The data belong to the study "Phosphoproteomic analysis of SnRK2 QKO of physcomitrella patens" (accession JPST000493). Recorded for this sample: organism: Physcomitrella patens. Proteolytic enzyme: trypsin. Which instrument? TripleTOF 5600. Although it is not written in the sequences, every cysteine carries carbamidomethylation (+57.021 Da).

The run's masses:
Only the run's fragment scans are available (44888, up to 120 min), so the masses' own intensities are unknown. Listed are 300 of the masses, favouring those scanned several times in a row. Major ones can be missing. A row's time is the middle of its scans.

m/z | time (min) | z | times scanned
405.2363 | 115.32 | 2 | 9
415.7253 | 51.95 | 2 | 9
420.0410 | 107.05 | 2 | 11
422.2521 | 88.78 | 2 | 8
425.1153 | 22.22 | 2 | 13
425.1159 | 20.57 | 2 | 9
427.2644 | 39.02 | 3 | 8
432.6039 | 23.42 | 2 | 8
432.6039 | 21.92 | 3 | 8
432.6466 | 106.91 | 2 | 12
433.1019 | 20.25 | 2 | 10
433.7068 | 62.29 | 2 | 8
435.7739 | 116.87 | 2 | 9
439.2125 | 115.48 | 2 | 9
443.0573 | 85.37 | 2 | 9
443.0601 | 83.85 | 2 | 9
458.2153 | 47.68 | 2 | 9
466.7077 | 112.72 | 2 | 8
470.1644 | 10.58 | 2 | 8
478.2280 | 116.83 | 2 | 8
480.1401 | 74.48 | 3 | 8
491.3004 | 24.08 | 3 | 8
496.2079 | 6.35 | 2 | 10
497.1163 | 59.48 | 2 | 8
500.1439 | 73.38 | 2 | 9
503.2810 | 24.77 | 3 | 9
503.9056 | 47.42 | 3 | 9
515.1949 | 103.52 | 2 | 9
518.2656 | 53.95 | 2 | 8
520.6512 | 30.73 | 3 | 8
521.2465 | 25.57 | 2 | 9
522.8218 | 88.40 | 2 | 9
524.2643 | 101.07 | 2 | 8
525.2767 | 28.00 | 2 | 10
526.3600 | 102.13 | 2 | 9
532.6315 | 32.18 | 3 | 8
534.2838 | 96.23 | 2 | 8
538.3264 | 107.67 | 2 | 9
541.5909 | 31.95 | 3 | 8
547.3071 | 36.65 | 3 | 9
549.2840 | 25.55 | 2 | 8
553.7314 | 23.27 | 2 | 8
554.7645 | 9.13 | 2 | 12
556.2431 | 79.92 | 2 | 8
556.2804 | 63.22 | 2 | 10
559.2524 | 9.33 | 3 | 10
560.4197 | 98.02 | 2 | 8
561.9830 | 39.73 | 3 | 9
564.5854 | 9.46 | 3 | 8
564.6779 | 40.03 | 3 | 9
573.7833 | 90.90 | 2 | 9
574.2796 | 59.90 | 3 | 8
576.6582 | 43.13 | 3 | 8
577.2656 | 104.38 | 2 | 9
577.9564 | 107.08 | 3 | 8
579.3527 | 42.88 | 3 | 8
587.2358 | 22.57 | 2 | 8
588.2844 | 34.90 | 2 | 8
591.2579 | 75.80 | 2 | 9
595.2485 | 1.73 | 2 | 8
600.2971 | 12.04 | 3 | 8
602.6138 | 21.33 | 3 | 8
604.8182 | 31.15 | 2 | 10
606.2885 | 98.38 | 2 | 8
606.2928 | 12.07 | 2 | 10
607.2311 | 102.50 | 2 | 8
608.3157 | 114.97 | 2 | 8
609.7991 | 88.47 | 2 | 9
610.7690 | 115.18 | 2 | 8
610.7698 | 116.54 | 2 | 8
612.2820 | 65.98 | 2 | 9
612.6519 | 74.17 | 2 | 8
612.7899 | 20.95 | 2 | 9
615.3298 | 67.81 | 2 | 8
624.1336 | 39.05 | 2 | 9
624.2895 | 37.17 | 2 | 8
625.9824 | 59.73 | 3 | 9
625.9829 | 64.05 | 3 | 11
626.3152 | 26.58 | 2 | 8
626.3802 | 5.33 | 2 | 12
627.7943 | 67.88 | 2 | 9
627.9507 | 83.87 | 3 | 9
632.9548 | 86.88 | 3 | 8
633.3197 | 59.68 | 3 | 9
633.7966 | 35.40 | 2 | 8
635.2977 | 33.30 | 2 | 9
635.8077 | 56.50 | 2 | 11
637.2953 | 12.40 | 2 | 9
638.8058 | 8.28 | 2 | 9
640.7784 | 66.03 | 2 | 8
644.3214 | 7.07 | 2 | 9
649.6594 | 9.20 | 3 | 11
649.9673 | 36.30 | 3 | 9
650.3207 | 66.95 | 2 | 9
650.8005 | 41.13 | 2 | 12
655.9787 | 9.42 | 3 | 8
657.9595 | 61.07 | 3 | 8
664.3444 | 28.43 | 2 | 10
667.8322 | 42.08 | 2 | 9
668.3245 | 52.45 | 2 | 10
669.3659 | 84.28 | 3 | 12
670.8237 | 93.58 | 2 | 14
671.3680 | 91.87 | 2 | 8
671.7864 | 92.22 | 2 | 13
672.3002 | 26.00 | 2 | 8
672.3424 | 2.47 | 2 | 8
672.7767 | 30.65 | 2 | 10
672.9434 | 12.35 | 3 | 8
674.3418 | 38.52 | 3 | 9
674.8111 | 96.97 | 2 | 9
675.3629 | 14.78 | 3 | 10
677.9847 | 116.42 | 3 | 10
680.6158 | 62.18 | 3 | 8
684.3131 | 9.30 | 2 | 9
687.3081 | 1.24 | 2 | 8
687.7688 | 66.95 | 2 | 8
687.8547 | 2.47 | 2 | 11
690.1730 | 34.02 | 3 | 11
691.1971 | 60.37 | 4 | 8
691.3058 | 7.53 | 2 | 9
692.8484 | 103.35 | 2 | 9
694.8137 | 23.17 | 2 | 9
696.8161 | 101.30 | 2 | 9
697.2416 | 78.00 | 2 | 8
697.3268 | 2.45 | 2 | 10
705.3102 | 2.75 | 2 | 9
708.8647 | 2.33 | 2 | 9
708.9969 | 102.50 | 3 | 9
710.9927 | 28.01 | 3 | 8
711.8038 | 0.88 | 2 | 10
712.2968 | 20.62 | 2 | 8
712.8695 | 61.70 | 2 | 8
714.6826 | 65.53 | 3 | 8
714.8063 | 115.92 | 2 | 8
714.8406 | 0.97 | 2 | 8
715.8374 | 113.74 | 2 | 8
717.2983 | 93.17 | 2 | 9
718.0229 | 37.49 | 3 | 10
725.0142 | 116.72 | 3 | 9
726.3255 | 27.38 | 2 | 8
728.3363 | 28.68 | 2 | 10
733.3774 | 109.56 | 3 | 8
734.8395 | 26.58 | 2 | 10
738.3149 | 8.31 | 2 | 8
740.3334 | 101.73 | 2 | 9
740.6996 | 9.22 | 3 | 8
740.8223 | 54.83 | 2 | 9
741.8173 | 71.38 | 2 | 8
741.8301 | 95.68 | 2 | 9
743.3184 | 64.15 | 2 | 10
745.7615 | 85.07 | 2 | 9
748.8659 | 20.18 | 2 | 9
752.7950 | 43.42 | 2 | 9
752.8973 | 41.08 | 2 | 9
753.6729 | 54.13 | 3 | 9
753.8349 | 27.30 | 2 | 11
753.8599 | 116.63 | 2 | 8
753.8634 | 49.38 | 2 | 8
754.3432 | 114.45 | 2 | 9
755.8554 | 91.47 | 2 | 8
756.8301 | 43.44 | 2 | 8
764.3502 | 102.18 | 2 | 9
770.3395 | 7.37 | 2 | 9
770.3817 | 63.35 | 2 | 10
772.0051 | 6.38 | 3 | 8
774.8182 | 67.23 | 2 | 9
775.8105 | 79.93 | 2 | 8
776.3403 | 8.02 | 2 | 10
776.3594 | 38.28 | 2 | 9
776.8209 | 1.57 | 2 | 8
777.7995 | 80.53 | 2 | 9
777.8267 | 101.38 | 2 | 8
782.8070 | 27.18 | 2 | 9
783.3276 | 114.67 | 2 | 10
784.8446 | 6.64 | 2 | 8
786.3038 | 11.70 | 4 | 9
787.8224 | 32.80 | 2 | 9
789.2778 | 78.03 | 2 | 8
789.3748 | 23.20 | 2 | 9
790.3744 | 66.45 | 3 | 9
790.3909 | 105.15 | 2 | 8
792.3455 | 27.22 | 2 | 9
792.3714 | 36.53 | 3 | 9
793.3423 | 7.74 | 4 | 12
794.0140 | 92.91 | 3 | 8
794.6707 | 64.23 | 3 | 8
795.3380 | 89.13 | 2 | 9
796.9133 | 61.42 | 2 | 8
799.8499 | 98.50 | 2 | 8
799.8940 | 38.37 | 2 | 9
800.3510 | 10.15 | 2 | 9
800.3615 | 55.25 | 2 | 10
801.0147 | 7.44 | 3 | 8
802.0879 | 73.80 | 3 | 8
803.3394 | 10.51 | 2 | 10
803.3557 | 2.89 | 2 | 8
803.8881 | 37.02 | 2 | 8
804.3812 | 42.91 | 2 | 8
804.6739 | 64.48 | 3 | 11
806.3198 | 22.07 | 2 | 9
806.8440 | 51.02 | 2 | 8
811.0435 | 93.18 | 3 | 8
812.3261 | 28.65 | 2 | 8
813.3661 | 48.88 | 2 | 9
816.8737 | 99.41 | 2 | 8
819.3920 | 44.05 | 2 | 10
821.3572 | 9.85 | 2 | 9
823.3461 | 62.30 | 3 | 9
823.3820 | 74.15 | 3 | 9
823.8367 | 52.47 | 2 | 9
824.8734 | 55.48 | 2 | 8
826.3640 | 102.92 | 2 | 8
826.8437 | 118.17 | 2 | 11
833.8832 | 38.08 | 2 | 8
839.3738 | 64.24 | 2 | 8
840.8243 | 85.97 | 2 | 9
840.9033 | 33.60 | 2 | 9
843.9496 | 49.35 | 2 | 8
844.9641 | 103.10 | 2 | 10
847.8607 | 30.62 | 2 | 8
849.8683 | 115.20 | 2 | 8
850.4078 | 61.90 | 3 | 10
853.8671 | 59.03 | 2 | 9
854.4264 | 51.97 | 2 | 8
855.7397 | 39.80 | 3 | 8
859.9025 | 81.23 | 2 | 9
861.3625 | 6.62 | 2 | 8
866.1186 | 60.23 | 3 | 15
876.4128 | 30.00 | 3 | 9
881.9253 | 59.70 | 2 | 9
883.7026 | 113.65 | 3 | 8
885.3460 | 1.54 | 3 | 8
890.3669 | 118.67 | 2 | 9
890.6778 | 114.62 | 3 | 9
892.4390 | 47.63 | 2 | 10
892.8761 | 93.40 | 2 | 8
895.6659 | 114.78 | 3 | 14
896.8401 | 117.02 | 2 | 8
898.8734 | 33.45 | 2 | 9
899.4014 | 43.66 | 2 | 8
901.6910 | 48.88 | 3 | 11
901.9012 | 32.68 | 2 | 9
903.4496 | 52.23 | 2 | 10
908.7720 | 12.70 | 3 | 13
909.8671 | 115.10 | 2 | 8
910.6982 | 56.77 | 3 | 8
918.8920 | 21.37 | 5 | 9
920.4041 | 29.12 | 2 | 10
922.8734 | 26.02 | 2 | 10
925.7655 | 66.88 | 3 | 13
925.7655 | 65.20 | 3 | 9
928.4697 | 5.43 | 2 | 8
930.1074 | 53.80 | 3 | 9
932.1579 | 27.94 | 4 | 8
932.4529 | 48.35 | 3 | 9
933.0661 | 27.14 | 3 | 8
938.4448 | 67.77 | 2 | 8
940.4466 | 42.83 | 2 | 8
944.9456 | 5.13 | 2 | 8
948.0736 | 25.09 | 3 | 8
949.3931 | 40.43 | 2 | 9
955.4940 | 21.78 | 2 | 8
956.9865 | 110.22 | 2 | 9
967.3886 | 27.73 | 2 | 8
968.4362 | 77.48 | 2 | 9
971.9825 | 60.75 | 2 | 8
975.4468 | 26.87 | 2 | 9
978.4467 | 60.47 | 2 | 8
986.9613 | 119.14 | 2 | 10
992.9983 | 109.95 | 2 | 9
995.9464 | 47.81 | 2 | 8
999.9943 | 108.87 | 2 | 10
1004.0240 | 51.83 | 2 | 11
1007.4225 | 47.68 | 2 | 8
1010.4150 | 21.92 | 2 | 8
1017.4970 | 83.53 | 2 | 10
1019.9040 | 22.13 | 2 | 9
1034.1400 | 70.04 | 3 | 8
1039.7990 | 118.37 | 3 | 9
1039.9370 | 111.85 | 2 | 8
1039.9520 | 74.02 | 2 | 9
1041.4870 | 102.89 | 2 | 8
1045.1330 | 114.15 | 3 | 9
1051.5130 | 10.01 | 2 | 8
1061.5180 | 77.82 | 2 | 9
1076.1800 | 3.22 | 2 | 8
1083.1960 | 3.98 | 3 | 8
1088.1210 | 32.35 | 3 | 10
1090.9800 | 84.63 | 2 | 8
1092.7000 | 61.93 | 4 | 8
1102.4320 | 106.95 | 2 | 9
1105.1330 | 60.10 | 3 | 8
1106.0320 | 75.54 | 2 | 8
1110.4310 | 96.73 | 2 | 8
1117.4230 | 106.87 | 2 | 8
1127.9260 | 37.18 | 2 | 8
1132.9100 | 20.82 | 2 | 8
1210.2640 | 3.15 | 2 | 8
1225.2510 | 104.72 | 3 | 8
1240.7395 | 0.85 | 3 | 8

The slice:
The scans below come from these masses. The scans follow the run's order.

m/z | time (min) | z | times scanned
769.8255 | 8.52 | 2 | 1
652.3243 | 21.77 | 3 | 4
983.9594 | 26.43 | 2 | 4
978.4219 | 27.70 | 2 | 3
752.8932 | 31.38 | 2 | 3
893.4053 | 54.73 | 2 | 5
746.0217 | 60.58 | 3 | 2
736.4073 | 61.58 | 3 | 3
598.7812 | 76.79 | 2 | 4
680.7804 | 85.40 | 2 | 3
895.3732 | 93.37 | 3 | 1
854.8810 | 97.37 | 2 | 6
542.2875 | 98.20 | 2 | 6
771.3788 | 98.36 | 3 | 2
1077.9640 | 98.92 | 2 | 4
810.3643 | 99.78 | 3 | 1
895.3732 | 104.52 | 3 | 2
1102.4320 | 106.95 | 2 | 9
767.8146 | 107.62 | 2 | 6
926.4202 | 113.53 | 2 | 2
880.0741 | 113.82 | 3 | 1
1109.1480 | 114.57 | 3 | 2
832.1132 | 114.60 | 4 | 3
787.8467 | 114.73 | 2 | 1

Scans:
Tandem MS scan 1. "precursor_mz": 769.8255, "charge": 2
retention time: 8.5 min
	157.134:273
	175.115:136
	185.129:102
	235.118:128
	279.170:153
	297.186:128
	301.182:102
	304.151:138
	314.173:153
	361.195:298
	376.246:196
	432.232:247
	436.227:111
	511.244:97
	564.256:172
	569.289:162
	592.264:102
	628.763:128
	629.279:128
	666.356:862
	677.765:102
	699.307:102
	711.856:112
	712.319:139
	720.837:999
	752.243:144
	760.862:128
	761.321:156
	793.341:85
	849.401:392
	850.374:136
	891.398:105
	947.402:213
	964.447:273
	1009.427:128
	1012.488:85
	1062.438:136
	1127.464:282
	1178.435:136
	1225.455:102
Fragment assignments:
361.195  y2 +WR
432.232  y3 +A
569.289  y4 +H
666.356  y5 +P
947.402  y7 +NS(ph)
1225.455  y9 +YD
677.765  y10++ +E
185.129  b2 +AL
314.173  b3 +E
592.264  b5 +YD
1178.435  b10
849.401  y7-H3PO4
964.447  y8-H3PO4
564.256  y9-H3PO4++
1009.427  b9-H3PO4
157.134  a2
720.837  precursor-H3PO4++
761.321  precursor-NH3++
235.118  internal PH
Possible sequences:
1. ALEYDNS(ph)PHAWR	99%

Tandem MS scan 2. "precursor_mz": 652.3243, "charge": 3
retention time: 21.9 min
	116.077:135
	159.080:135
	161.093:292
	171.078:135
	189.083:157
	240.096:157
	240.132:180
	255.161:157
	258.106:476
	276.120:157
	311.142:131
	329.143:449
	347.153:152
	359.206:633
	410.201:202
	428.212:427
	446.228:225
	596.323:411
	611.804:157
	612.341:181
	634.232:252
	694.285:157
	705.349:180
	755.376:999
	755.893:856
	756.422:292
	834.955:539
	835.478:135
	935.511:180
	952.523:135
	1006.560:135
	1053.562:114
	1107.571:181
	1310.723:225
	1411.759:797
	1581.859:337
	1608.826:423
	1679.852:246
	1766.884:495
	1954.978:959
Fragment assignments:
359.206  y3 +PSR
694.285  y6 +PAS(ph)
611.804  y11++
755.376  y14++ +TSV
1608.826  y15 +V
1679.852  y16 +A
1766.884  y17 +S
276.120  b3 +TSS
347.153  b4 +A
446.228  b5 +V
596.323  y6-H3PO4
952.523  y9-H3PO4
612.341  y12-H3PO4++
1310.723  y13-H3PO4
1581.859  y16-H3PO4
834.955  y17-H3PO4++
171.078  b2-H2O
258.106  b3-H2O
329.143  b4-H2O
428.212  b5-H2O
1411.759  b15-H2O
161.093  a2
Possible sequences:
1. TSSAVTSVTASLRPAS(ph)PSR	98%

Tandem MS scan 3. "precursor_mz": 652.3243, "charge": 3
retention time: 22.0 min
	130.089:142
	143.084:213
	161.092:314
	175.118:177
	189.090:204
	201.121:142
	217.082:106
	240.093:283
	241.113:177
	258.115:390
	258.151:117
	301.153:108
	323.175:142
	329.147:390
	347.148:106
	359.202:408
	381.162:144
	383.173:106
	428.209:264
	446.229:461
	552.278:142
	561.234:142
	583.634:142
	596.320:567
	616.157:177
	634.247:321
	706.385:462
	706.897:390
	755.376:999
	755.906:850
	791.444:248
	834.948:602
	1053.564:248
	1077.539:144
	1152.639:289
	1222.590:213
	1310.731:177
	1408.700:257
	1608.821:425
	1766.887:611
The same precursor as scan 2 and at about the same time. Shared peaks include that scan's b5, y3, y14++, y15 and y17.
Fragment assignments:
175.118  y1 +R
359.202  y3 +PS
1222.590  y11
1408.700  y13 +SV
755.376  y14++ +T
1608.821  y15 +V
1766.887  y17 +SA
189.090  b2 +TS
446.229  b5 +SAV
596.320  y6-H3PO4
552.278  y10-H2O++
1310.731  y13-H3PO4
755.906  y15-H3PO4++
791.444  y16-H3PO4++
834.948  y17-H3PO4++
329.147  b4-H2O
428.209  b5-H2O
706.385  b15-H2O++
161.092  a2
Possible sequences:
1. TSSAVTSVTASLRPAS(ph)PSR	95%

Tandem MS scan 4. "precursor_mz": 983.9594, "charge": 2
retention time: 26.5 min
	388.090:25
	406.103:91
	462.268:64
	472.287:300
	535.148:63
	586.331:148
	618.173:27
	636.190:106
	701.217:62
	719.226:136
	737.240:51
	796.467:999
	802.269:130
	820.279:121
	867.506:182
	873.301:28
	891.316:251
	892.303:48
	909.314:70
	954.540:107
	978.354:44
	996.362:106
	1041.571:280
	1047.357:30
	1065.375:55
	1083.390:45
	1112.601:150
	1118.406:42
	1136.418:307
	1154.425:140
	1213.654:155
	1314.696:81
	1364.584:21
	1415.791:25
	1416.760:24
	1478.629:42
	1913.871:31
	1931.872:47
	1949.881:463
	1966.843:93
Fragment assignments:
472.287  y4
586.331  y5 +N
796.467  y7 +PI
867.506  y8 +A
954.540  y9 +S
1041.571  y10 +S
1112.601  y11 +A
1213.654  y12 +T
1314.696  y13 +T
Possible sequences:
1. AEAAET(ph)TTASSAPINPSIR	98%

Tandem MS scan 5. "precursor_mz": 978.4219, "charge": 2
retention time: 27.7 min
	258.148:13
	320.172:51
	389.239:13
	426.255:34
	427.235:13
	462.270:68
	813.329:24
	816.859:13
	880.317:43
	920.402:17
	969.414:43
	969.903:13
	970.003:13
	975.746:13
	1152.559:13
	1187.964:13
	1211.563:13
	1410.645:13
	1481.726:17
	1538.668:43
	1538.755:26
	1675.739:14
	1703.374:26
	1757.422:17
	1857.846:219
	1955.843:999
Fragment assignments:
389.239  y3 +LEK
1152.559  y10
1410.645  y12 +EE
1538.668  y14 +GA
1675.739  y15 +H
258.148  y2-H2O
320.172  b3-H3PO4
969.414  precursor-H2O++
969.903  precursor-NH3++
1955.843  precursor
Possible sequences:
1. S(ph)LHGAEESGNFTQELEK	90%

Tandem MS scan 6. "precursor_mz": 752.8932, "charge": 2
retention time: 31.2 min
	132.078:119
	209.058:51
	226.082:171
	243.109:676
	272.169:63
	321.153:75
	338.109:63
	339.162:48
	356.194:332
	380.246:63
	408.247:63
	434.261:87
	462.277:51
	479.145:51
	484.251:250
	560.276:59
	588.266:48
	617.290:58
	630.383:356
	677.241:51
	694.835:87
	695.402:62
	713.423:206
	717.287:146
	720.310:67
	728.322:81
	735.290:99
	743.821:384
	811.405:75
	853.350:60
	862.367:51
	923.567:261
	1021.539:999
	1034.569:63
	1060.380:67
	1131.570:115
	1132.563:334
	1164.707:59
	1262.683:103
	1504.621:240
Fragment assignments:
434.261  y4
630.383  y6 +PV
811.405  y7 +T(ph)
1021.539  y9 +PL
1262.683  y11 +IQ
243.109  b2 +NQ
356.194  b3 +I
484.251  b4 +Q
713.423  y7-H3PO4
923.567  y9-H3PO4
462.277  y9-H3PO4++
1131.570  y10-H2O
1132.563  y10-NH3
1164.707  y11-H3PO4
226.082  b2-NH3
339.162  b3-NH3
Possible sequences:
1. NQIQPLT(ph)PVLSSK	99%

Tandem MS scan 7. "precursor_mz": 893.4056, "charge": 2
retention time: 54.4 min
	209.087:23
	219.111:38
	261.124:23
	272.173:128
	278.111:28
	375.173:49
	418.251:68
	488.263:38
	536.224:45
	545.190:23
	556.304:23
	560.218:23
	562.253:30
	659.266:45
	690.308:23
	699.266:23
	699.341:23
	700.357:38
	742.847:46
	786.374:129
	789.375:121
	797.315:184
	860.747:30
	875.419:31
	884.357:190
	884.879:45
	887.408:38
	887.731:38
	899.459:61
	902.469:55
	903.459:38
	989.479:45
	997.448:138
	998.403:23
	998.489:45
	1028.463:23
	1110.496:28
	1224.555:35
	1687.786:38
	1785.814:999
Fragment assignments:
272.173  y2 +PR
797.315  y7
884.357  y8 +S
997.448  y9 +L
1224.555  y11 +NI
742.847  y13++ +PY
562.253  b5
789.375  b7 +NI
902.469  b8 +L
989.479  b9 +S
699.341  y7-H3PO4
786.374  y8-H3PO4
899.459  y9-H3PO4
659.266  b6-NH3
884.879  precursor-NH3++
1785.814  precursor
261.124  internal PY
Possible sequences:
1. VSDPYNILSPSSSS(ph)PR	70%
2. VSDPYNILSPSS(ph)SSPR	10%
3. VSDPYNILSPSSS(ph)SPR	5%
Same sequence; the site is what is uncertain.

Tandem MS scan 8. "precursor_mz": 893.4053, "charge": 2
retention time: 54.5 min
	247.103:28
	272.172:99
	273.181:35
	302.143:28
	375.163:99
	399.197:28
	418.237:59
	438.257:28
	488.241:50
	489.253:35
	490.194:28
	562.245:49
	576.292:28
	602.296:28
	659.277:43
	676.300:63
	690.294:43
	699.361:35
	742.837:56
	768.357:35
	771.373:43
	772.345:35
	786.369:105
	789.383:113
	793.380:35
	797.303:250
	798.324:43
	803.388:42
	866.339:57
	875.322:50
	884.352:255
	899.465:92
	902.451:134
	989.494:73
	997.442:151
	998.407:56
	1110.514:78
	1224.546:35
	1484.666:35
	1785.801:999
Fragment assignments:
272.172  y2 +PR
797.303  y7
884.352  y8 +S
997.442  y9 +L
1110.514  y10 +I
1224.546  y11 +N
1484.666  y13 +PY
742.837  y13++
562.245  b5
676.300  b6 +N
789.383  b7 +I
902.451  b8 +L
989.494  b9 +S
602.296  y6-H3PO4
786.369  y8-H3PO4
866.339  y8-H2O
899.465  y9-H3PO4
659.277  b6-NH3
771.373  b7-H2O
772.345  b7-NH3
1785.801  precursor
375.163  internal PYN
490.194  internal DPYN
Possible sequences:
1. VSDPYNILSPSSSS(ph)PR	60%
2. VSDPYNILSPSS(ph)SSPR	15%
3. VSDPYNILSPS(ph)SSSPR	10%
4. VSDPYNILSPSSS(ph)SPR	10%
Same sequence; the site is what is uncertain.

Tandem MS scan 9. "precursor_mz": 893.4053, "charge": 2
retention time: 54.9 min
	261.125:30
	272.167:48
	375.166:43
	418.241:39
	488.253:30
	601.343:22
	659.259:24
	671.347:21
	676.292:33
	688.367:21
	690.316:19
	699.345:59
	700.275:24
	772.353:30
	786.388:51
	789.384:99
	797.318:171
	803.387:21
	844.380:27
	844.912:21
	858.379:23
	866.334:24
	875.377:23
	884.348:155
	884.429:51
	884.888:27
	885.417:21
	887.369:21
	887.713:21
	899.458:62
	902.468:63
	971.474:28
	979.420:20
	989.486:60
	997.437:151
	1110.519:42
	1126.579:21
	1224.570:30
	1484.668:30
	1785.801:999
Fragment assignments:
272.167  y2 +PR
700.275  y6
797.318  y7 +P
884.348  y8 +S
997.437  y9 +L
1110.519  y10 +I
1224.570  y11 +N
1484.668  y13 +PY
676.292  b6
789.384  b7 +I
902.468  b8 +L
989.486  b9 +S
699.345  y7-H3PO4
786.388  y8-H3PO4
866.334  y8-H2O
899.458  y9-H3PO4
979.420  y9-H2O
1126.579  y11-H3PO4
659.259  b6-NH3
772.353  b7-NH3
971.474  b9-H2O
884.888  precursor-NH3++
1785.801  precursor
261.125  internal PY
375.166  internal PYN
488.253  internal PYNI
688.367  internal PYNILS
Possible sequences:
1. VSDPYNILSPSSSS(ph)PR	65%
2. VSDPYNILSPSSS(ph)SPR	10%
3. VSDPYNILSPSS(ph)SSPR	10%
4. VSDPYNILSPS(ph)SSSPR	10%
Same sequence; the site is what is uncertain.

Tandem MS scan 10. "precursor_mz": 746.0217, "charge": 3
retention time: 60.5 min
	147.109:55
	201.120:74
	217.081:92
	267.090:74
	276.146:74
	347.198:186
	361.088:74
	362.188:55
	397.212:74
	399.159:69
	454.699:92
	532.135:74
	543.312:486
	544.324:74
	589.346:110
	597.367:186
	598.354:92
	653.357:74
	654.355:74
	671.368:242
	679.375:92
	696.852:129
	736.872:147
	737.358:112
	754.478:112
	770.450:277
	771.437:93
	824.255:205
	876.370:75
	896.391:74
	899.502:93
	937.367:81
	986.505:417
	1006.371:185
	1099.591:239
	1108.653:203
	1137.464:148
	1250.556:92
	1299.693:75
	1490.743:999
Fragment assignments:
347.198  y3 +AEK
543.312  y5 +PV
671.368  y6 +Q
770.450  y7 +V
986.505  y9 +SE
1099.591  y10 +L
1299.693  y12 +SL
399.159  b4
824.255  b8
1137.464  b11 +ISL
1250.556  b12 +L
653.357  y6-H2O
654.355  y6-NH3
1006.371  b10-H2O
217.081  internal SE
Possible sequences:
1. SHSSS(ph)SGNISLLSEVQPVAEK	35%
2. SHSSSS(ph)GNISLLSEVQPVAEK	25%
3. S(ph)HSSSSGNISLLSEVQPVAEK	15%
4. SHS(ph)SSSGNISLLSEVQPVAEK	5%
Same sequence; the site is what is uncertain.

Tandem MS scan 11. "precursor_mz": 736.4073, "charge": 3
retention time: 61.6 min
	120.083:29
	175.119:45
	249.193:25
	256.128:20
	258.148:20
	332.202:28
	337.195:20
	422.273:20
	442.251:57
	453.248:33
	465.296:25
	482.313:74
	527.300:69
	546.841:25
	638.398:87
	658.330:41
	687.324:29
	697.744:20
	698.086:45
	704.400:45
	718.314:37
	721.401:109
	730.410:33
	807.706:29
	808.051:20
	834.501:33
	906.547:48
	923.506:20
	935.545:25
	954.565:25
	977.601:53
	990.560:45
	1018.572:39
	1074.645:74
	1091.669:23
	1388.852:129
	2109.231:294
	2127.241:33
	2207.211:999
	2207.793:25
Fragment assignments:
175.119  y1 +R
482.313  y4 +PPL
638.398  y5 +R
1091.669  y10
1388.852  y13 +PSL
906.547  y8-NH3
977.601  y9-NH3
1074.645  y10-NH3
834.501  y16-H3PO4++
721.401  b7-H3PO4
453.248  b9-H3PO4++
1018.572  b10-H3PO4
730.410  precursor-H2O+++
2207.211  precursor
256.128  internal PAS
Possible sequences:
1. RSPTPLS(ph)PSLPASVVRPPLR	70%
2. RS(ph)PTPLSPSLPASVVRPPLR	10%
3. RSPT(ph)PLSPSLPASVVRPPLR	5%
Same sequence; the site is what is uncertain.

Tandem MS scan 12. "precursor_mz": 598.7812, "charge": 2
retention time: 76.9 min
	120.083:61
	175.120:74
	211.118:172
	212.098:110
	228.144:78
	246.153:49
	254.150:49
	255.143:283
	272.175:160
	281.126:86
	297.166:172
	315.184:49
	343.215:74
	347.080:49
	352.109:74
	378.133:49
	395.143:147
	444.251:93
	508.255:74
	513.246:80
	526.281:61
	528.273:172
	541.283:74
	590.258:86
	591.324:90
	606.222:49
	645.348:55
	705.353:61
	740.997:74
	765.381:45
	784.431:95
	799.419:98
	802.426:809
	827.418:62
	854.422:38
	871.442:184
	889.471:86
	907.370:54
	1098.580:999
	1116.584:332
Fragment assignments:
175.120  y1 +R
272.175  y2 +P
343.215  y3 +A
444.251  y4 +T
591.324  y5 +F
802.426  y7 +PN
228.144  b2 +AR
395.143  b3 +S(ph)
255.143  y2-NH3
871.442  y8-H3PO4
211.118  b2-NH3
297.166  b3-H3PO4
508.255  b5-H3PO4
827.418  b8-H3PO4
907.370  b8-H2O
590.258  precursor-NH3++
120.083  imm F
Possible sequences:
1. ARS(ph)PNFTAPR	99%

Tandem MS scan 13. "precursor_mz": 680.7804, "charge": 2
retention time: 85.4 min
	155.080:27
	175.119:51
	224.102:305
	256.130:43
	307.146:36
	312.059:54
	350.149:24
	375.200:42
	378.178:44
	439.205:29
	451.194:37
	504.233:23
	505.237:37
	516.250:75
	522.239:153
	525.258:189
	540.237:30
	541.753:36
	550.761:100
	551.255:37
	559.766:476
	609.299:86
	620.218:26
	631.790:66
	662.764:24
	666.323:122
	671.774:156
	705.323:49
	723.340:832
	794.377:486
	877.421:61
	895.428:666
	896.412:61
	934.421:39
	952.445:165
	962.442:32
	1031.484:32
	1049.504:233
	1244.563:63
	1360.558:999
Fragment assignments:
175.119  y1 +R
375.200  y3 +AE
609.299  y5 +SF
666.323  y6 +G
723.340  y7 +G
794.377  y8 +A
895.428  y9 +T
952.445  y10 +G
1049.504  y11 +P
525.258  y11++
312.059  b3 +GSS(ph)
505.237  y4-NH3
705.323  y7-H2O
877.421  y9-H2O
439.205  y9-H2O++
1031.484  y11-H2O
516.250  y11-H2O++
559.766  y12-H3PO4++
540.237  b7-H3PO4
620.218  b7-H2O
631.790  precursor-H3PO4++
671.774  precursor-H2O++
1360.558  precursor
155.080  internal PG
256.130  internal PGT
Possible sequences:
1. GSS(ph)PGTAGGSFAER	98%

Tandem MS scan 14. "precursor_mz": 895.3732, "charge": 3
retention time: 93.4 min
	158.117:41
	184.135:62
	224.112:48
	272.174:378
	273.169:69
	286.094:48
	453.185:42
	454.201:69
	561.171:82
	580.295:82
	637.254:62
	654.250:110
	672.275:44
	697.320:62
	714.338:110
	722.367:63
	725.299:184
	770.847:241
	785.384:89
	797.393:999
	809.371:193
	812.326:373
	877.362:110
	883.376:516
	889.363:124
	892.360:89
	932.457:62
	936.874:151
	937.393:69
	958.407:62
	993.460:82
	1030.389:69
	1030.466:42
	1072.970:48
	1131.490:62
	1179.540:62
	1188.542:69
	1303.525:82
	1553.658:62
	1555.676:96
Fragment assignments:
272.174  y2 +PR
453.185  y3 +T(ph)
654.250  y5 +NS
725.299  y6 +A
812.326  y7 +S
883.376  y8 +A
1131.490  y10 +TF
1303.525  y12 +GD
993.460  b10
936.874  b19++
785.384  y8-H3PO4
932.457  y9-H3PO4
1179.540  y24-H3PO4++
892.360  b18-H2O++
889.363  precursor-H2O+++
Possible sequences:
1. NNGQSVNHAASGDEGDTFASANST(ph)PR	85%

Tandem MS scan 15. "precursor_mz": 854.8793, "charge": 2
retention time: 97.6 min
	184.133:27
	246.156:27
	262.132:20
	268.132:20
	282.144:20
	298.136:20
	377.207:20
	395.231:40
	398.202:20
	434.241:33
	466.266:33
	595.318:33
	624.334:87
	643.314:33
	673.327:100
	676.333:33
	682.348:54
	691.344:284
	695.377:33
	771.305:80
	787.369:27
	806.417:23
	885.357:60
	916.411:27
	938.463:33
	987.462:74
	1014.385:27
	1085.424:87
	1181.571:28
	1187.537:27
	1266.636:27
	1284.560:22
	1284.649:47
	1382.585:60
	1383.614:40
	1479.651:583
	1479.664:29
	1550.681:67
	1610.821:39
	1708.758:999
Fragment assignments:
246.156  y2 +AR
771.305  y7
885.357  y8 +N
1014.385  y9 +E
1085.424  y10 +A
1382.585  y13 +PSI
1479.651  y14 +P
1550.681  y15 +A
624.334  b7
695.377  b8 +A
938.463  b10 +EN
673.327  y7-H3PO4
787.369  y8-H3PO4
916.411  y9-H3PO4
987.462  y10-H3PO4
691.344  y14-H3PO4++
806.417  b9-H2O
1708.758  precursor
282.144  internal PPS
395.231  internal PPSI
466.266  internal PPSIA
Possible sequences:
1. SAAPPSIAENPSSSS(ph)AR	30%
2. SAAPPSIAENPSS(ph)SSAR	25%
3. SAAPPSIAENPSSS(ph)SAR	20%
4. SAAPPSIAENPS(ph)SSSAR	20%
Same sequence; the site is what is uncertain.

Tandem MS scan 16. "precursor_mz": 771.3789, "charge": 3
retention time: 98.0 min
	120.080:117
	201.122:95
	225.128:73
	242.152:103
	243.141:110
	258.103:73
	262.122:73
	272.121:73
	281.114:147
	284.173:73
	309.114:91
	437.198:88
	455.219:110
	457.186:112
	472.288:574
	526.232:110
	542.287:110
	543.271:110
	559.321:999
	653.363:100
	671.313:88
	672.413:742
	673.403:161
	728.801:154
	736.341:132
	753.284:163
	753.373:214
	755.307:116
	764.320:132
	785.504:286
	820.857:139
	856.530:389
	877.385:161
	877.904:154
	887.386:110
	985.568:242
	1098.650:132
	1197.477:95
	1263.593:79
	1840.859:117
Fragment assignments:
472.288  y4
559.321  y5 +S
672.413  y6 +L
856.530  y8 +AL
985.568  y9 +E
1098.650  y10 +L
242.152  b2 +QL
543.271  b5 +ETA
728.801  b12++
764.320  b13++ +A
820.857  b14++ +L
1840.859  b16 +LS
542.287  y5-NH3
455.219  b4-NH3
653.363  b6-H2O
755.307  b13-H2O++
201.122  internal LS
Possible sequences:
1. QLETAKSS(ph)ECLEALLSPSIR	45%
2. QLETAKS(ph)SECLEALLSPSIR	40%
3. QLET(ph)AKSSECLEALLSPSIR	5%
Same sequence; the site is what is uncertain.

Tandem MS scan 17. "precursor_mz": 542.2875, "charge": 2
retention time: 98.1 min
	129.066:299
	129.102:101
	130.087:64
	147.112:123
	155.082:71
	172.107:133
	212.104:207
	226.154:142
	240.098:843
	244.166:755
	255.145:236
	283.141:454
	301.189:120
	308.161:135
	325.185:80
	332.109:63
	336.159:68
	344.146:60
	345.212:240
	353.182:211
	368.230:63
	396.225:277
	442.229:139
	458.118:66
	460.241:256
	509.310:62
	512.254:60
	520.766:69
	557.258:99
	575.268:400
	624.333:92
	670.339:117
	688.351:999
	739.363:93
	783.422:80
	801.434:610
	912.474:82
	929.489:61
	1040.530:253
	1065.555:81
Fragment assignments:
147.112  y1 +K
575.268  y5
688.351  y6 +L
396.225  b5
509.310  b6 +L
129.102  y1-H2O
130.087  y1-NH3
557.258  y5-H2O
670.339  y6-H2O
368.230  a5
325.185  internal VAGP
332.109  internal EDS
Possible sequences:
1. AVAGPLPEDSK	90%

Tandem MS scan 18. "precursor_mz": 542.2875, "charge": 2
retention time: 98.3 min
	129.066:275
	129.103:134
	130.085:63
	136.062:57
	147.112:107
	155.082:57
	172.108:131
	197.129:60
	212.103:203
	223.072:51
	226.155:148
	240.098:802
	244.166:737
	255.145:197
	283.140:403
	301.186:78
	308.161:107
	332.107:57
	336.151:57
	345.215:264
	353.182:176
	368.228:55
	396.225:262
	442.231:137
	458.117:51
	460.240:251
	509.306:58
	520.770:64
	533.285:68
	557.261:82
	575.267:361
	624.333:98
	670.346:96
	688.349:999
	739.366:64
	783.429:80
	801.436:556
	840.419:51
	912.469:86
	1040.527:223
Same precursor as scan 17 and at about the same time. The peaks in common include that scan's b5, b6, y1, y5 and y6.
Fragment assignments:
147.112  y1 +K
575.267  y5
688.349  y6 +L
396.225  b5
509.306  b6 +L
129.103  y1-H2O
130.085  y1-NH3
557.261  y5-H2O
670.346  y6-H2O
368.228  a5
533.285  precursor-H2O++
332.107  internal EDS
Possible sequences:
1. AVAGPLPEDSK	65%
2. AQRGPCLGPK	5%
Another sequence also explains some of the peaks.

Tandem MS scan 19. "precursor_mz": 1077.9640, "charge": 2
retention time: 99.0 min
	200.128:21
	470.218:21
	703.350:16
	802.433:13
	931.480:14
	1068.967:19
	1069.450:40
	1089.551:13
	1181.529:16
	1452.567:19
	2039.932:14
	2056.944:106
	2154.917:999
Fragment assignments:
703.350  y6
802.433  y7 +V
931.480  y8 +E
1089.551  y10 +SA
470.218  b5
1452.567  b15
1068.967  precursor-H2O++
1069.450  precursor-NH3++
2154.917  precursor
Possible sequences:
1. APTAES(ph)NGNGSSAEVEEQVAK	45%
2. APTAESNGNGS(ph)SAEVEEQVAK	40%
Same sequence; the site is what is uncertain.

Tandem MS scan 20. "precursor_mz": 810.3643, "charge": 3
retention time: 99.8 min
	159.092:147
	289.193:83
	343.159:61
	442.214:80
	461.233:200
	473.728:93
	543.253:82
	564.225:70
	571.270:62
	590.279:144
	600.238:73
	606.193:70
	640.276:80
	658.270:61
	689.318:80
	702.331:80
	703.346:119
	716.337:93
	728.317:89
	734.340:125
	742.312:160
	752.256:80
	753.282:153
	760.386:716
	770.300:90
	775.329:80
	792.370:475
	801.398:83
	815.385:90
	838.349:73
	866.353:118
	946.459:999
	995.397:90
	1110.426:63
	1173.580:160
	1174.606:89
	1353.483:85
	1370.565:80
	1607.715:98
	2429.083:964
Fragment assignments:
289.193  y3 +AAK
461.233  y5 +GD
590.279  y6 +E
760.386  y8 +GL
946.459  y9 +W
473.728  y9++
1173.580  y12 +GGI
770.300  b6
564.225  b9++ +IED
742.312  b13++
606.193  b5-NH3
753.282  b6-NH3
866.353  b7-NH3
995.397  b8-NH3
1110.426  b9-NH3
2429.083  precursor
159.092  imm W
Possible sequences:
1. QRS(ph)GNFIEDEGGIWGLEGDAAK	90%

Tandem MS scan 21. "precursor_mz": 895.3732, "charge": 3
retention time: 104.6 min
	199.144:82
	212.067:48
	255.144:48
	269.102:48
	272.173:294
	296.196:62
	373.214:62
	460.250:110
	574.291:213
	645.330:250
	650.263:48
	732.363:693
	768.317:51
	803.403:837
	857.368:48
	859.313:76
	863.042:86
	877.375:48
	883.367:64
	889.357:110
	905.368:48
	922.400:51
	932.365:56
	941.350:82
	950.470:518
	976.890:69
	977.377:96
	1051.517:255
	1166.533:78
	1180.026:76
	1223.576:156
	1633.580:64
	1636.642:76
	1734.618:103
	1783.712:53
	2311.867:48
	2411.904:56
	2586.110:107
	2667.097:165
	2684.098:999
Fragment assignments:
272.173  y2 +PR
373.214  y3 +T
460.250  y4 +S
574.291  y5 +N
645.330  y6 +A
732.363  y7 +S
803.403  y8 +A
950.470  y9 +F
1051.517  y10 +T
1166.533  y11 +D
1223.576  y12 +G
922.400  b9
1633.580  b16
1734.618  b17 +T
941.350  b18++ +F
976.890  b19++ +A
2311.867  b23
255.144  y2-NH3
977.377  y19-NH3++
212.067  b2-NH3
768.317  b16-H3PO4++
1636.642  b17-H3PO4
859.313  b17-NH3++
1783.712  b18-H3PO4
932.365  b18-H2O++
889.357  precursor-H2O+++
2684.098  precursor
Possible sequences:
1. NNGQSVNHAAS(ph)GDEGDTFASANSTPR	70%
2. NNGQS(ph)VNHAASGDEGDTFASANSTPR	20%
Same sequence; the site is what is uncertain.

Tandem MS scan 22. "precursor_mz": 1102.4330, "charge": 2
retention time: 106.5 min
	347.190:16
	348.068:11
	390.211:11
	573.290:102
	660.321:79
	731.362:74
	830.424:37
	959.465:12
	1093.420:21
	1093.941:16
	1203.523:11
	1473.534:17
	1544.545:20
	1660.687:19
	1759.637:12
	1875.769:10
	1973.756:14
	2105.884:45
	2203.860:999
Fragment assignments:
347.190  y3 +AEK
573.290  y5 +PE
660.321  y6 +S
731.362  y7 +A
830.424  y8 +V
959.465  y9 +E
1203.523  y11 +DE
1973.756  y19
1473.534  b14
1544.545  b15 +A
1660.687  y16-H3PO4
1875.769  y19-H3PO4
1093.420  precursor-H2O++
1093.941  precursor-NH3++
2203.860  precursor
Possible sequences:
1. MVGSAGS(ph)ESDDEEVASPEAEK	45%
2. MVGSAGSES(ph)DDEEVASPEAEK	35%
3. MVGS(ph)AGSESDDEEVASPEAEK	15%
Same sequence; the site is what is uncertain.

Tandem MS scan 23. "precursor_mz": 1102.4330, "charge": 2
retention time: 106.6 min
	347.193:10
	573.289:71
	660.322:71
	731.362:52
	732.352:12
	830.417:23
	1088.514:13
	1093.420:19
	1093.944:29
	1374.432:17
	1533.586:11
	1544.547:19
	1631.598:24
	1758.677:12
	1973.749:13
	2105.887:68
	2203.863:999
Fragment assignments:
347.193  y3 +AEK
573.289  y5 +PE
660.322  y6 +S
731.362  y7 +A
830.417  y8 +V
1088.514  y10 +EE
1758.677  y16
1973.749  y19 +GSA
1374.432  b13
1544.547  b15 +VA
1631.598  b16 +S
1533.586  b16-H3PO4
1093.420  precursor-H2O++
2203.863  precursor
Possible sequences:
1. MVGSAGSES(ph)DDEEVASPEAEK	40%
2. MVGSAGS(ph)ESDDEEVASPEAEK	40%
3. MVGS(ph)AGSESDDEEVASPEAEK	5%
Same sequence; the site is what is uncertain.

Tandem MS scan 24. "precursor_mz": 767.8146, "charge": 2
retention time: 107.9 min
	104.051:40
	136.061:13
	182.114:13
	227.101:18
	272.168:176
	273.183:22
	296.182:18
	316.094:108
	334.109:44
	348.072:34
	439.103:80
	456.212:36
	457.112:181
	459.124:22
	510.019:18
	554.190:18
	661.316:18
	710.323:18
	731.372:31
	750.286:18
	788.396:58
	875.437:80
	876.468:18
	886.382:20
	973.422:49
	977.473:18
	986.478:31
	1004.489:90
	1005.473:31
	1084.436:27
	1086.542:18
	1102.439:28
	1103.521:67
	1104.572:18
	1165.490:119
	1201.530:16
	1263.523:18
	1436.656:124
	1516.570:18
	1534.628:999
Fragment assignments:
272.168  y2 +PR
554.190  y4 +DS(ph)
886.382  y7 +GFK
973.422  y8 +S
1102.439  y9 +E
1201.530  y10 +V
334.109  b3 +DSM
456.212  y4-H3PO4
731.372  y6-H3PO4
788.396  y7-H3PO4
875.437  y8-H3PO4
1004.489  y9-H3PO4
1084.436  y9-H2O
661.316  y12-H3PO4++
316.094  b3-H2O
1165.490  b11-H3PO4
1534.628  precursor
104.051  imm M
Possible sequences:
1. DSMVESGFKDS(ph)PR	99%

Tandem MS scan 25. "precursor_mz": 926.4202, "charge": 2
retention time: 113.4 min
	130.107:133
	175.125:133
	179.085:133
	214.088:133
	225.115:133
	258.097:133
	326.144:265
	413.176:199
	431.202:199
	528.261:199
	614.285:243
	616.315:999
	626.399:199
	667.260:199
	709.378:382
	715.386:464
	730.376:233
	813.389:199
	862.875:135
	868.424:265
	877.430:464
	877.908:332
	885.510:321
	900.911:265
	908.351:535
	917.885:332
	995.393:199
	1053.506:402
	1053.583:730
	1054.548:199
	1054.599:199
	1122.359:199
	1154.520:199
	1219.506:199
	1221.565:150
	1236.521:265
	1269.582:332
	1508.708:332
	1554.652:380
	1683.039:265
Fragment assignments:
616.315  y6
715.386  y7 +V
1053.583  y11
1508.708  y15
1236.521  b13
813.389  y17-H3PO4++
326.144  b4-H2O
413.176  b5-H2O
1219.506  b13-NH3
877.430  precursor-H3PO4++
Possible sequences:
1. GASQSNSS(ph)PAGLVGGNNVR	70%
2. GASQSNS(ph)SPAGLVGGNNVR	15%
3. GASQS(ph)NSSPAGLVGGNNVR	5%
Same sequence; the site is what is uncertain.

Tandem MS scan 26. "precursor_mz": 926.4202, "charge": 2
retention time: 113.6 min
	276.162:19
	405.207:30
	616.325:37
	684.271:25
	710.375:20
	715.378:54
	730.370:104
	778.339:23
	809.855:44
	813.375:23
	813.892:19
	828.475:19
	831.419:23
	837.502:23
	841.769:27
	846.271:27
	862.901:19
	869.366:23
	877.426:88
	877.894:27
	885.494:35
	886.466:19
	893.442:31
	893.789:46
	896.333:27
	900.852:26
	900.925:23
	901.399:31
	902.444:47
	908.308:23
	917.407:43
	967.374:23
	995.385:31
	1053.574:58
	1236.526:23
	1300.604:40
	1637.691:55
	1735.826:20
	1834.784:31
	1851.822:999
Fragment assignments:
616.325  y6
715.378  y7 +V
828.475  y8 +L
885.494  y9 +G
1053.574  y11 +PA
1236.526  b13
809.855  y16-H2O++
869.366  b10-H3PO4
877.426  precursor-H3PO4++
917.407  precursor-H2O++
Possible sequences:
1. GASQSNSS(ph)PAGLVGGNNVR	65%
2. GASQSNS(ph)SPAGLVGGNNVR	15%
3. GASQS(ph)NSSPAGLVGGNNVR	5%
Same sequence; the site is what is uncertain.

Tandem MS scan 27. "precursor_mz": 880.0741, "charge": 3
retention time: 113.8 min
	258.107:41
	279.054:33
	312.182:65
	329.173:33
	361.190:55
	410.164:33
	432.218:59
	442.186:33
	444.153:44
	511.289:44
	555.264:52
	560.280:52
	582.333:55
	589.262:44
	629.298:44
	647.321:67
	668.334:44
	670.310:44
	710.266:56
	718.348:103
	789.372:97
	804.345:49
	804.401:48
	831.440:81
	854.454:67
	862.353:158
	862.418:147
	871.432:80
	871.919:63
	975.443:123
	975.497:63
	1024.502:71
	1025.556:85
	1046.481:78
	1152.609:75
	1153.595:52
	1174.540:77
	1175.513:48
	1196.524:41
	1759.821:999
Fragment assignments:
361.190  y3 +GER
432.218  y4 +A
560.280  y5 +Q
647.321  y6 +S
718.348  y7 +A
789.372  y8 +A
975.443  y10 +GE
1046.481  y11 +A
1174.540  y12 +Q
629.298  y6-H2O
1175.513  y24-NH3++
511.289  b6-H3PO4
582.333  b7-H3PO4
258.107  internal DAA
Possible sequences:
1. LASS(ph)GLAEAEDAAVVQAGEAASQAGER	45%
2. LAS(ph)SGLAEAEDAAVVQAGEAASQAGER	45%
Same sequence; the site is what is uncertain.

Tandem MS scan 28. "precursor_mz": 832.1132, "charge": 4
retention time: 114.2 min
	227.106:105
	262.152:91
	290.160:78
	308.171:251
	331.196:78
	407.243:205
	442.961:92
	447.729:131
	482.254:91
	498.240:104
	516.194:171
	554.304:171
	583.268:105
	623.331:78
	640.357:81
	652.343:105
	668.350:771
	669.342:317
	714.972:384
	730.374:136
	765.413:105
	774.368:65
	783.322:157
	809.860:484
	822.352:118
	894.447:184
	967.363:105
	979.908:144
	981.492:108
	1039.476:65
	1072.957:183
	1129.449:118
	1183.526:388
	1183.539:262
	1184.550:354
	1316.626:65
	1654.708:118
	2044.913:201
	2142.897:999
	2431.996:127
Fragment assignments:
331.196  y3 +PSK
979.908  y17++
2142.897  y19 +PS
714.972  y19+++
1129.449  y20++ +D
2431.996  y22 +SS
308.171  b3 +AVH
407.243  b4 +V
554.304  b5 +F
668.350  b6 +N
765.413  b7 +P
894.447  b8 +E
447.729  b8++
981.492  b9 +S
1183.539  b11 +SD
730.374  y7-H3PO4
1316.626  y12-H3PO4
2044.913  y19-H3PO4
290.160  b3-H2O
583.268  b11-H2O++
640.357  a6
516.194  internal PESSD
1184.550  b11 isotope
Possible sequences:
1. AVHVFNPESSDPSSSNQQNEDEVSSRS(ph)PSK	60%
2. AVHVFNPESSDPSSSNQQNEDEVS(ph)SRSPSK	15%
3. AVHVFNPESSDPSSSNQQNEDEVSS(ph)RSPSK	15%
Same sequence; the site is what is uncertain.

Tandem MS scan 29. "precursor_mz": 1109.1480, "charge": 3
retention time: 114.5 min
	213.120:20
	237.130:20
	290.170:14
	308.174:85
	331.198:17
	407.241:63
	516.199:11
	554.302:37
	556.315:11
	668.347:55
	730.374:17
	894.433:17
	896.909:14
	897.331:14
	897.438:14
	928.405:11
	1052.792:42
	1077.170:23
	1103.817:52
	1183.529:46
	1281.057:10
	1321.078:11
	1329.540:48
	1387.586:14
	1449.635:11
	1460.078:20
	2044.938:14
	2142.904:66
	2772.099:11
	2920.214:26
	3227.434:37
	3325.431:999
Fragment assignments:
331.198  y3 +PSK
2142.904  y19
1329.540  y24++
2772.099  y25 +N
1460.078  y26++ +F
308.174  b3 +AVH
407.241  b4 +V
554.302  b5 +F
668.347  b6 +N
894.433  b8 +PE
1183.529  b11 +SSD
556.315  y5-H3PO4
730.374  y7-H3PO4
2044.938  y19-H3PO4
2920.214  y27-H3PO4
Possible sequences:
1. AVHVFNPESSDPSSSNQQNEDEVSSRS(ph)PSK	75%

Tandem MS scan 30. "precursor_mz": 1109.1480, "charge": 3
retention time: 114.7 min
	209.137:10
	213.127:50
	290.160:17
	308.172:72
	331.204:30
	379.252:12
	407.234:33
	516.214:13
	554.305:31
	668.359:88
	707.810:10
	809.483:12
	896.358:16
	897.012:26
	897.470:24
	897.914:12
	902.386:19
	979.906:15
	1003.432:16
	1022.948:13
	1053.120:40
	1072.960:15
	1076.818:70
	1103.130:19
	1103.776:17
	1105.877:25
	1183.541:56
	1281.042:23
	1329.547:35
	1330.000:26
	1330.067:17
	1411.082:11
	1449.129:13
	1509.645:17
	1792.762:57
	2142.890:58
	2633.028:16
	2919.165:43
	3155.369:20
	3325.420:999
Fragment assignments:
331.204  y3 +PSK
979.906  y17++
2142.890  y19 +PS
1281.042  y23++
1329.547  y24++ +P
2919.165  y26 +FN
1509.645  y27++ +V
3155.369  y28 +H
308.172  b3 +AVH
407.234  b4 +V
554.305  b5 +F
668.359  b6 +N
1183.541  b11
1022.948  y19-H3PO4++
290.160  b3-H2O
1449.129  b27-H3PO4++
1103.130  precursor-H2O+++
3325.420  precursor
Possible sequences:
1. AVHVFNPESSDPSSSNQQNEDEVSSRS(ph)PSK	55%
2. AVHVFNPESSDPSSSNQQNEDEVSS(ph)RSPSK	15%
3. AVHVFNPESSDPSSSNQQNEDEVS(ph)SRSPSK	15%
Same sequence; the site is what is uncertain.

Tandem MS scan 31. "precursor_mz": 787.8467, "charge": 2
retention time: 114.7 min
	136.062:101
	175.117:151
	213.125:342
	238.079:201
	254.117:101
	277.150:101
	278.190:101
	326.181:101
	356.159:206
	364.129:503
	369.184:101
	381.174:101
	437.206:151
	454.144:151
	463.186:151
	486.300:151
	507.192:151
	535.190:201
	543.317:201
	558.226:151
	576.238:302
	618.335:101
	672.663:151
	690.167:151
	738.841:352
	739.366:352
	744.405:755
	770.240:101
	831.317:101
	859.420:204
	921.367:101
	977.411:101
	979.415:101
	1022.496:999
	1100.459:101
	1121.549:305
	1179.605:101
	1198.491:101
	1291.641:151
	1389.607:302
Fragment assignments:
175.117  y1 +R
486.300  y4 +PTI
543.317  y5 +G
744.405  y7 +NS
859.420  y8 +D
1022.496  y9 +Y
1121.549  y10 +V
1389.607  y12 +S(ph)T
1291.641  y12-H3PO4
356.159  b4-H3PO4
535.190  b5-H2O
738.841  precursor-H3PO4++
Possible sequences:
1. GQS(ph)TVYDNSGPTIR	85%
2. GQST(ph)VYDNSGPTIR	15%
Same sequence; the site is what is uncertain.

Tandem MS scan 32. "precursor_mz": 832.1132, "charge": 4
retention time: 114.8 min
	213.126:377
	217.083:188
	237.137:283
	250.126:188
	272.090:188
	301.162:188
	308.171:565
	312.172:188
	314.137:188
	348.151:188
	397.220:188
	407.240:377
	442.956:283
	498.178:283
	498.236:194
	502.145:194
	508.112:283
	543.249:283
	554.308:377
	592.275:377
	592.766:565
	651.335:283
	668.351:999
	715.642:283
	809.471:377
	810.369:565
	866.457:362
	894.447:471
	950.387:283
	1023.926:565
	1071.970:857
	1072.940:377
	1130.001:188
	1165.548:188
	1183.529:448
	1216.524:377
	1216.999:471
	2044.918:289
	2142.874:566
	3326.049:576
Fragment assignments:
2142.874  y19
1071.970  y19++
308.171  b3 +AVH
407.240  b4 +V
554.308  b5 +F
668.351  b6 +N
894.447  b8 +PE
1183.529  b11 +SSD
592.275  b11++
2044.918  y19-H3PO4
651.335  b6-NH3
1165.548  b11-H2O
866.457  a8
217.083  internal ES
314.137  internal PES
Possible sequences:
1. AVHVFNPESSDPSS(ph)SNQQNEDEVSSRSPSK	10%
2. AVHVFNPESSDPSSSNQQNEDEVSSRS(ph)PSK	10%
3. AVHVFNPESSDPSSS(ph)NQQNEDEVSSRSPSK	10%
4. AVHVFNPESSDPSSSNQQNEDEVSSRSPS(ph)K	10%
Same sequence; the site is what is uncertain.

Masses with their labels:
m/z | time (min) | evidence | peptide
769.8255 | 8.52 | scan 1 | ALEYDNS(ph)PHAWR
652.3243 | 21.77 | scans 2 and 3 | TSSAVTSVTASLRPAS(ph)PSR
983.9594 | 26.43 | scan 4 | AEAAET(ph)TTASSAPINPSIR
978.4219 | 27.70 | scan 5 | S(ph)LHGAEESGNFTQELEK
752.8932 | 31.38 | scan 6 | NQIQPLT(ph)PVLSSK
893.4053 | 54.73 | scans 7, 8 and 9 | VSDPYNILSPSSSS(ph)PR (site uncertain)
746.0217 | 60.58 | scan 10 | SHSSS(ph)SGNISLLSEVQPVAEK (site uncertain)
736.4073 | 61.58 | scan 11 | RSPTPLS(ph)PSLPASVVRPPLR (site uncertain)
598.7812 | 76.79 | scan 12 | ARS(ph)PNFTAPR
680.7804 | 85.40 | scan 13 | GSS(ph)PGTAGGSFAER
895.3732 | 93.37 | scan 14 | NNGQSVNHAASGDEGDTFASANST(ph)PR
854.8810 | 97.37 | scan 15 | SAAPPSIAENPSSSS(ph)AR (site uncertain)
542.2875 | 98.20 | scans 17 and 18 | AVAGPLPEDSK
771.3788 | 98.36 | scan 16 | QLETAKSS(ph)ECLEALLSPSIR (site uncertain)
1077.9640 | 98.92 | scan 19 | APTAES(ph)NGNGSSAEVEEQVAK (site uncertain)
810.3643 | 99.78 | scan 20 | QRS(ph)GNFIEDEGGIWGLEGDAAK
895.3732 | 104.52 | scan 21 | NNGQSVNHAAS(ph)GDEGDTFASANSTPR (site uncertain)
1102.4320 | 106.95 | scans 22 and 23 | MVGSAGS(ph)ESDDEEVASPEAEK (site uncertain)
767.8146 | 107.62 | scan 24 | DSMVESGFKDS(ph)PR
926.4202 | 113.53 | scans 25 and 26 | GASQSNSS(ph)PAGLVGGNNVR (site uncertain)
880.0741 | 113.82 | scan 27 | LASS(ph)GLAEAEDAAVVQAGEAASQAGER (site uncertain)
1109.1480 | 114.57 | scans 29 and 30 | AVHVFNPESSDPSSSNQQNEDEVSSRS(ph)PSK (uncertain)
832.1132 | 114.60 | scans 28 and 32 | AVHVFNPESSDPSSSNQQNEDEVSSRS(ph)PSK (site uncertain)
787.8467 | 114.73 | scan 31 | GQS(ph)TVYDNSGPTIR (site uncertain)